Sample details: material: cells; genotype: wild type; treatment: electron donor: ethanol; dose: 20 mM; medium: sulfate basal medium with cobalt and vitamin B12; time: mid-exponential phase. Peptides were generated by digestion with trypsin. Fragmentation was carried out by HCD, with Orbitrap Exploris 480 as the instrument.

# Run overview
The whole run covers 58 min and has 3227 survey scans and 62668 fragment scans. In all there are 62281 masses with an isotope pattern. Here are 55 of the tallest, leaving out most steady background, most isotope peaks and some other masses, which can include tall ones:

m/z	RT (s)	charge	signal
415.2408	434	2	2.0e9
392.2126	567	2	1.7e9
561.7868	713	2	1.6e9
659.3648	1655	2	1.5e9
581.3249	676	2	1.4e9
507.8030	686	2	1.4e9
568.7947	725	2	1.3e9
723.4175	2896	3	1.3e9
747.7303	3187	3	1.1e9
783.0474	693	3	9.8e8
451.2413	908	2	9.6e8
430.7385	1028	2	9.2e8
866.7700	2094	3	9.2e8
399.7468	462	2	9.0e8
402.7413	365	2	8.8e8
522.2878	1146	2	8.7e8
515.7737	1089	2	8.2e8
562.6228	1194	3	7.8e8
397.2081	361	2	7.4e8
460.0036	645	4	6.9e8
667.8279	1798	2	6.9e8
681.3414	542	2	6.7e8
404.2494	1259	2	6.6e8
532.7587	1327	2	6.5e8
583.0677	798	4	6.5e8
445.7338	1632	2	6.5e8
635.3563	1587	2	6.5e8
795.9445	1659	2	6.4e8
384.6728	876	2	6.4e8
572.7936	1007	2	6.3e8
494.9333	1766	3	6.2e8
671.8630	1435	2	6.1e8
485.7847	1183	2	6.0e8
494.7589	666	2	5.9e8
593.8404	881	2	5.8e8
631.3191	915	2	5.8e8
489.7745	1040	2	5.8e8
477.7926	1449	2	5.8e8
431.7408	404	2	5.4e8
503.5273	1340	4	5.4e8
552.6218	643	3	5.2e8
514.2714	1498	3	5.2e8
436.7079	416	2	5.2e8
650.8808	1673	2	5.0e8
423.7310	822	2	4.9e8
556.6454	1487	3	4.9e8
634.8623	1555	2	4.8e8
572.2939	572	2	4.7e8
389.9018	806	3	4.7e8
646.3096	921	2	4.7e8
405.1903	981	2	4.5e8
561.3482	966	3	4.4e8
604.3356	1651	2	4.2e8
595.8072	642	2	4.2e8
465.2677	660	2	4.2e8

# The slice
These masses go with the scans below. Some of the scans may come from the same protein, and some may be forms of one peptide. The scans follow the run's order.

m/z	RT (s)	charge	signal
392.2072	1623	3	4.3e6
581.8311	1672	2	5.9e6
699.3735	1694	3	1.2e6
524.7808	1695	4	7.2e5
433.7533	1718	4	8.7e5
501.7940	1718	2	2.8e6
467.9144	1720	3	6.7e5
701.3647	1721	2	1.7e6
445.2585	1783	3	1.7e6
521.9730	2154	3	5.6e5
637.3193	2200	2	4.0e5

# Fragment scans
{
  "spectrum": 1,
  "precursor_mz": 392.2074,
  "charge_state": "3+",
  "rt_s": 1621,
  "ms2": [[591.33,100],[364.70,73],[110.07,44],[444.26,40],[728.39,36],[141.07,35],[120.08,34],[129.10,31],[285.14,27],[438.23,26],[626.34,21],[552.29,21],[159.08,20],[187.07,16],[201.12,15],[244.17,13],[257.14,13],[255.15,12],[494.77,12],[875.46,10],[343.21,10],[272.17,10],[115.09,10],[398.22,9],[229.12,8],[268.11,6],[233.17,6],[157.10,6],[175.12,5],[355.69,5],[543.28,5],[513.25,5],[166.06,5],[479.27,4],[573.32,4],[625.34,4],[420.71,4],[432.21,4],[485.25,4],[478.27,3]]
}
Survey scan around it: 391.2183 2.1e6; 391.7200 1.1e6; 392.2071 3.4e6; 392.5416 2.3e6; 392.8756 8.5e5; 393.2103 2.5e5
Assigned peaks: 175.12 is y1; 272.17 is y2; 343.21 is y3; 444.26 is y4; 591.33 is y5; 728.39 is y6; 364.70 is y6^2; 875.46 is y7; 438.23 is y7^2; 494.77 is y8^2; 552.29 is y9^2; 187.07 is b2; 255.15 is y2-NH3; 573.32 is y5-H2O; 355.69 is y6-H2O^2; 543.28 is y9-H2O^2; 159.08 is a2; 201.12 is internal DL-CO; 229.12 is internal DL; 257.14 is internal FH-CO; 285.14 is internal FH; 398.22 is internal LFH; 432.21 is internal FHF; 513.25 is internal DLFH; 110.07 is immonium H; 120.08 is immonium F
Sequence: ADLFHFTAPR [0.99]

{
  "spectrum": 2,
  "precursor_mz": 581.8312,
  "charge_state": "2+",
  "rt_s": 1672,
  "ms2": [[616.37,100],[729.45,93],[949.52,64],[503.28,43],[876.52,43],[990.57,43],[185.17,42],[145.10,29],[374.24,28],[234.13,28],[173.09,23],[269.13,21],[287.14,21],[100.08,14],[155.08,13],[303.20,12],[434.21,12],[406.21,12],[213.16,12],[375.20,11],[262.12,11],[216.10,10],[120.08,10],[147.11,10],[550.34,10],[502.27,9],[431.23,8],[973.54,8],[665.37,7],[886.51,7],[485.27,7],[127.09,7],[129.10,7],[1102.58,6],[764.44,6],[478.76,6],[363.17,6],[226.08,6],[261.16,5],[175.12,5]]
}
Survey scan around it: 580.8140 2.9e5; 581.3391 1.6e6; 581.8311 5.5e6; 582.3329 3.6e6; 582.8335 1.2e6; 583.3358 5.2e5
Assigned peaks: 147.11 is y1; 303.20 is y3; 374.24 is y4; 503.28 is y5; 616.37 is y6; 729.45 is y7; 876.52 is y8; 990.57 is y9; 173.09 is b2; 287.14 is b3; 434.21 is b4; 129.10 is y1-H2O; 485.27 is y5-H2O; 973.54 is y9-NH3; 155.08 is b2-H2O; 269.13 is b3-H2O; 145.10 is a2; 406.21 is a4; 216.10 is internal TN; 234.13 is internal NF-CO; 261.16 is internal FL; 262.12 is internal NF; 363.17 is internal TNF; 120.08 is immonium F
Sequence: ATNFLIEAGVK [0.99]
Probably co-isolated: LVGGAVDYLVR (2+), giving 175.12 is y1; 213.16 is b2; 550.34 is y4; 665.37 is y5; 764.44 is y6; 949.52 is y9

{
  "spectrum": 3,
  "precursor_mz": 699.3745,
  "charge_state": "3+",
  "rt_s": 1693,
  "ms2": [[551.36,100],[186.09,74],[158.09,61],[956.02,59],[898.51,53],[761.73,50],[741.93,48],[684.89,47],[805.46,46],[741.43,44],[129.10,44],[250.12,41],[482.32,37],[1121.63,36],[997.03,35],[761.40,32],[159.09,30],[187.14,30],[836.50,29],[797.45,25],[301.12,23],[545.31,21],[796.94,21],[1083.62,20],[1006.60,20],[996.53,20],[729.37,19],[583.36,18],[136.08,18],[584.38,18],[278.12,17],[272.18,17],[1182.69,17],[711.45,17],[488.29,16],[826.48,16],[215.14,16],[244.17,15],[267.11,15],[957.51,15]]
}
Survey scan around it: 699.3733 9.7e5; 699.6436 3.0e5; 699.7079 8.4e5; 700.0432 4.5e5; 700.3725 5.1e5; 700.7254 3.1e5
Assigned peaks: 272.18 is y2; 482.32 is y4; 583.36 is y5; 711.45 is y6; 826.48 is y7; 1083.62 is y9; 1182.69 is y10; 684.89 is y11^2; 741.43 is y12^2; 805.46 is y13^2; 898.51 is y14^2; 956.02 is y15^2; 186.09 is b2; 301.12 is b3; 796.94 is y13-NH3^2; 158.09 is a2; 159.09 is immonium W; 741.93 is y12^2+i; 797.45 is y13-NH3^2+i
Sequence: NADWQLWVEKDKTPLPR [0.99]

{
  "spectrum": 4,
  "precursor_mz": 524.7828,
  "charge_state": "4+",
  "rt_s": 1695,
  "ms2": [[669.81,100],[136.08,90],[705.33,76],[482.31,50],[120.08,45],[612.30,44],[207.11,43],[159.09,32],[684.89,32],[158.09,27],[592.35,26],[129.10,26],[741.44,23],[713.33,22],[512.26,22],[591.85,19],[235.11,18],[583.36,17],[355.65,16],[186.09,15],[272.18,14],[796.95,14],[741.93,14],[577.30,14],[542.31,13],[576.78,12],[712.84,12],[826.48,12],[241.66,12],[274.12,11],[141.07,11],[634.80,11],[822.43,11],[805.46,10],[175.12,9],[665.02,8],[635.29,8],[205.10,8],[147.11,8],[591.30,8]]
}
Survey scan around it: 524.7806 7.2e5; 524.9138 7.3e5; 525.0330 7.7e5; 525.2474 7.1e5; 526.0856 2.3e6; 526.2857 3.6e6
Same neutral mass as scan 3, at another charge and at about the same time. The peaks in common include scan 3's b2, y2, y4, y5, y7, y11^2, y12^2 and y13^2.
Assigned peaks: 175.12 is y1; 272.18 is y2; 482.31 is y4; 241.66 is y4^2; 583.36 is y5; 826.48 is y7; 542.31 is y9^2; 591.85 is y10^2; 684.89 is y11^2; 741.44 is y12^2; 805.46 is y13^2; 186.09 is b2; 796.95 is y13-NH3^2; 158.09 is a2; 159.09 is immonium W; 592.35 is y10^2+i
Sequence: NADWQLWVEKDKTPLPR [0.99]

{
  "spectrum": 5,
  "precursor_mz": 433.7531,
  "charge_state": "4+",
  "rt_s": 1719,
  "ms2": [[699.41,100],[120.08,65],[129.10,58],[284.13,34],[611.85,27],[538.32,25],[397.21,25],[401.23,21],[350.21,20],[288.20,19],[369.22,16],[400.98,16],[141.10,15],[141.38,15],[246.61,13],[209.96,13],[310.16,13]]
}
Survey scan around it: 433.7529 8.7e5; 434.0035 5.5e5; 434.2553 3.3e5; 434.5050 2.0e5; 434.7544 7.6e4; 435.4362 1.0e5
Assigned peaks: 288.20 is y2; 699.41 is y6; 350.21 is y6^2; 538.32 is y9^2; 611.85 is y10^2; 397.21 is b4; 369.22 is a4; 284.13 is internal PAD; 120.08 is immonium F
Sequence: LPADLFTFKPGKELR [0.90]

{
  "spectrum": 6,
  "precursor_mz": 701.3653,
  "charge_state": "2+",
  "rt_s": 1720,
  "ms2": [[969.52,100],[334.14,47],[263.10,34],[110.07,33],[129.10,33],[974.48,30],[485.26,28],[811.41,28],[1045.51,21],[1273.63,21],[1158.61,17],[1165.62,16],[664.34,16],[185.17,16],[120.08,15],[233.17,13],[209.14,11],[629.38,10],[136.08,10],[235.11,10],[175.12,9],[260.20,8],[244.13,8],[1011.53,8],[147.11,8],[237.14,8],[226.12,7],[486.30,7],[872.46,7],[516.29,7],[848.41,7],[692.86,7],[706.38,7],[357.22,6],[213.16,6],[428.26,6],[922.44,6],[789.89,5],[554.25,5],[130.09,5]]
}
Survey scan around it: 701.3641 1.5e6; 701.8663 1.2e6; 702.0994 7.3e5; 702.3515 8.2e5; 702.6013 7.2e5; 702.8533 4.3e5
Assigned peaks: 175.12 is y1; 664.34 is y6; 811.41 is y7; 974.48 is y8; 1045.51 is y9; 1158.61 is y10; 1273.63 is y11; 244.13 is b2; 357.22 is b3; 428.26 is b4; 226.12 is b2-H2O; 692.86 is prec-NH3^2; 334.14 is internal FGE; 120.08 is immonium F; 136.08 is immonium Y
Sequence: KDLAYFGEFGVR [0.99]

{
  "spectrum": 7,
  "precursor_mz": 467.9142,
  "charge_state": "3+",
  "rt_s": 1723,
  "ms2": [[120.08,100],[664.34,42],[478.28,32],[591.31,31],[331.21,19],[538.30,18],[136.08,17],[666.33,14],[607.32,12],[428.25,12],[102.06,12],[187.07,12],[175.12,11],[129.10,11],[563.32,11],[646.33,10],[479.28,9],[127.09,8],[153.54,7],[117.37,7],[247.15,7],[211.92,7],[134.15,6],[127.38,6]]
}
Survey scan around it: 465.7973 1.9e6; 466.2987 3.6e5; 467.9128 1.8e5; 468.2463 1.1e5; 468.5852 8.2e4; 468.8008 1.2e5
The same neutral mass as scan 6, in a different charge state and at about the same time. Recurring here: scan 6's b4, y1 and y6.
Assigned peaks: 175.12 is y1; 331.21 is y3; 478.28 is y4; 607.32 is y5; 664.34 is y6; 428.25 is b4; 591.31 is b5; 646.33 is y6-H2O; 563.32 is a5; 187.07 is internal GE; 102.06 is immonium E; 120.08 is immonium F; 136.08 is immonium Y
Sequence: KDLAYFGEFGVR [0.99]

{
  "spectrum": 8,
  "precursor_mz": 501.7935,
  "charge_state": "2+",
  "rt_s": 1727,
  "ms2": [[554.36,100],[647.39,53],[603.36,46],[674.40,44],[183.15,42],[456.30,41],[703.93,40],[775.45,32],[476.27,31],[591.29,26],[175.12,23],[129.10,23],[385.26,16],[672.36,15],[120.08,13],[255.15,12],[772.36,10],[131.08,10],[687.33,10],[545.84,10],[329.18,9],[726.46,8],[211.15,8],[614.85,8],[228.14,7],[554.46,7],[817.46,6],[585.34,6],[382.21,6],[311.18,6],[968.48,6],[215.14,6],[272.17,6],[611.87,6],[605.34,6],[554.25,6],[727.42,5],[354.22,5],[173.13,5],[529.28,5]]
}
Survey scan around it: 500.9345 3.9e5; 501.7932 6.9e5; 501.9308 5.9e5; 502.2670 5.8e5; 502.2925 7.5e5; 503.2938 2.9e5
Assigned peaks: 175.12 is y1; 456.30 is y4; 603.36 is y5; 674.40 is y6; 775.45 is y7; 228.14 is b3; 329.18 is b4; 311.18 is b4-H2O; 382.21 is b5-H2O; 529.28 is b6-H2O; 120.08 is immonium F
Sequence: GGLTAFPALR [0.99]

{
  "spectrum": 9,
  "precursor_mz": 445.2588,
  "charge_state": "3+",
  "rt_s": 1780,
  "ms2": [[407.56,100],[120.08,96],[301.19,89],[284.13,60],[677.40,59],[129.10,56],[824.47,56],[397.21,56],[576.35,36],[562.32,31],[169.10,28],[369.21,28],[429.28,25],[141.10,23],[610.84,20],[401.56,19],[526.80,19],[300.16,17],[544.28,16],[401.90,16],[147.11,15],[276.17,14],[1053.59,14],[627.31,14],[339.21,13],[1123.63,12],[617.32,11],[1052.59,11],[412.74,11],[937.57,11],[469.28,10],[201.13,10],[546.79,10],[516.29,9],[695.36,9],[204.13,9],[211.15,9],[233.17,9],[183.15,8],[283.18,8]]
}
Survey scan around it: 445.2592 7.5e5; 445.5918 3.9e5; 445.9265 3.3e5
Compared with scan 5, this peptide measures about 398.23 Da lighter. Recurring here: scan 5's b4. Moved by the same mass, divided by the ion's charge: that scan's y6 to 301.19 (y3 here), y9^2 to 339.21 (y6^2 here), y10^2 to 412.74 (y7^2 here).
Assigned peaks: 147.11 is y1; 204.13 is y2; 301.19 is y3; 429.28 is y4; 576.35 is y5; 677.40 is y6; 339.21 is y6^2; 824.47 is y7; 412.74 is y7^2; 937.57 is y8; 469.28 is y8^2; 1052.59 is y9; 526.80 is y9^2; 1123.63 is y10; 562.32 is y10^2; 610.84 is y11^2; 407.56 is y11^3; 211.15 is b2; 397.21 is b4; 129.10 is y1-H2O; 283.18 is y3-H2O; 183.15 is a2; 369.21 is a4; 141.10 is internal PA-CO; 169.10 is internal PA; 276.17 is internal FK; 284.13 is internal PAD; 300.16 is internal ADL; 544.28 is internal PADLF; 120.08 is immonium F; 1053.59 is y9+i
Sequence: LPADLFTFKPGK [0.99]

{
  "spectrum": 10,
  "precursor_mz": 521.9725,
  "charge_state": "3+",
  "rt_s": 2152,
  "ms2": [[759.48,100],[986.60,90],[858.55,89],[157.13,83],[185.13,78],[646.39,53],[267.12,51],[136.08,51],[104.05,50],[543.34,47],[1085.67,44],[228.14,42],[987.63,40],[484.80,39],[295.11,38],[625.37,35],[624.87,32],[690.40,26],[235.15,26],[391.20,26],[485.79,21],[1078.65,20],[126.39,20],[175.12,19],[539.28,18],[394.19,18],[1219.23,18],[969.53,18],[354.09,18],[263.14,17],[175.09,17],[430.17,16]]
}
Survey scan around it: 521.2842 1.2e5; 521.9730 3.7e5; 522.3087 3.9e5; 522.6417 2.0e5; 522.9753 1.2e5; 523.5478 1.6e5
Assigned peaks: 175.12 is y1; 646.39 is y5; 759.48 is y6; 858.55 is y7; 986.60 is y8; 1085.67 is y9; 543.34 is y9^2; 624.87 is y10^2; 690.40 is y11^2; 185.13 is b2; 484.80 is y8-H2O^2; 157.13 is a2; 228.14 is internal VQ; 235.15 is internal YV-CO; 263.14 is internal YV; 267.12 is internal MY-CO; 295.11 is internal MY; 391.20 is internal YVQ; 104.05 is immonium M; 136.08 is immonium Y; 625.37 is y10^2+i
Sequence: LAMYVQVLETLKR [0.99]

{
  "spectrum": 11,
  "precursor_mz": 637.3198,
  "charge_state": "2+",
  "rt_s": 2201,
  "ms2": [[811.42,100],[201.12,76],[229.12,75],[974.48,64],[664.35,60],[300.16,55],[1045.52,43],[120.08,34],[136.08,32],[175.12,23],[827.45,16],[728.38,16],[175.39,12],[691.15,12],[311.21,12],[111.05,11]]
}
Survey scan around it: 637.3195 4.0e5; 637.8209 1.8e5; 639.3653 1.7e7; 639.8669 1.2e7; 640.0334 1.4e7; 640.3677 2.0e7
Compared with scan 6, this peptide measures about 128.09 Da lighter. Shared peaks include scan 6's y1, y6, y7, y8 and y9. Shifted by that mass: that scan's b3 to 229.12 (b2 here), b4 to 300.16 (b3 here).
Assigned peaks: 175.12 is y1; 664.35 is y6; 811.42 is y7; 974.48 is y8; 1045.52 is y9; 229.12 is b2; 300.16 is b3; 201.12 is a2; 120.08 is immonium F; 136.08 is immonium Y
Sequence: DLAYFGEFGVR [0.99]

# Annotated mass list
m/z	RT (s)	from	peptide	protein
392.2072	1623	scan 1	ADLFHFTAPR	Aminotransferase (A0A4V0YQN7)
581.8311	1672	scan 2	ATNFLIEAGVK	rex
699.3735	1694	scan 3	NADWQLWVEKDKTPLPR	DUF2092 domain-containing protein (A0A4V0YQN3)
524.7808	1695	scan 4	NADWQLWVEKDKTPLPR	DUF2092 domain-containing protein (A0A4V0YQN3)
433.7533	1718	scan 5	LPADLFTFKPGKELR	DUF2092 domain-containing protein (A0A4V0YQN3)
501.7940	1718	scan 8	GGLTAFPALR	Aminotransferase (A0A4V0YQN7)
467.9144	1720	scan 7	KDLAYFGEFGVR	rex
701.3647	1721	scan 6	KDLAYFGEFGVR	rex
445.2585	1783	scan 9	LPADLFTFKPGK	DUF2092 domain-containing protein (A0A4V0YQN3)
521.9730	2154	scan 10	LAMYVQVLETLKR	rex
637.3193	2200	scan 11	DLAYFGEFGVR	rex

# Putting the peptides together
- Scans 1 and 8: 2 peptides of Aminotransferase (C3Y92_06710, A0A4V0YQN7, Solidesulfovibrio carbinolicus). These scans cover residues 296-315 of its 377 residues.
- Scans 2, 6, 7, 10 and 11: 4 peptides of Redox-sensing transcriptional repressor Rex (rex, A0A4P6HI90, Solidesulfovibrio carbinolicus). These scans cover residues 14-26, 50-61 and 161-171 of its 222 residues.
- Scans 3, 4, 5 and 9: 3 peptides of DUF2092 domain-containing protein (C3Y92_06470, A0A4V0YQN3, Solidesulfovibrio carbinolicus). These scans cover residues 207-223 and 251-265 of its 284 residues.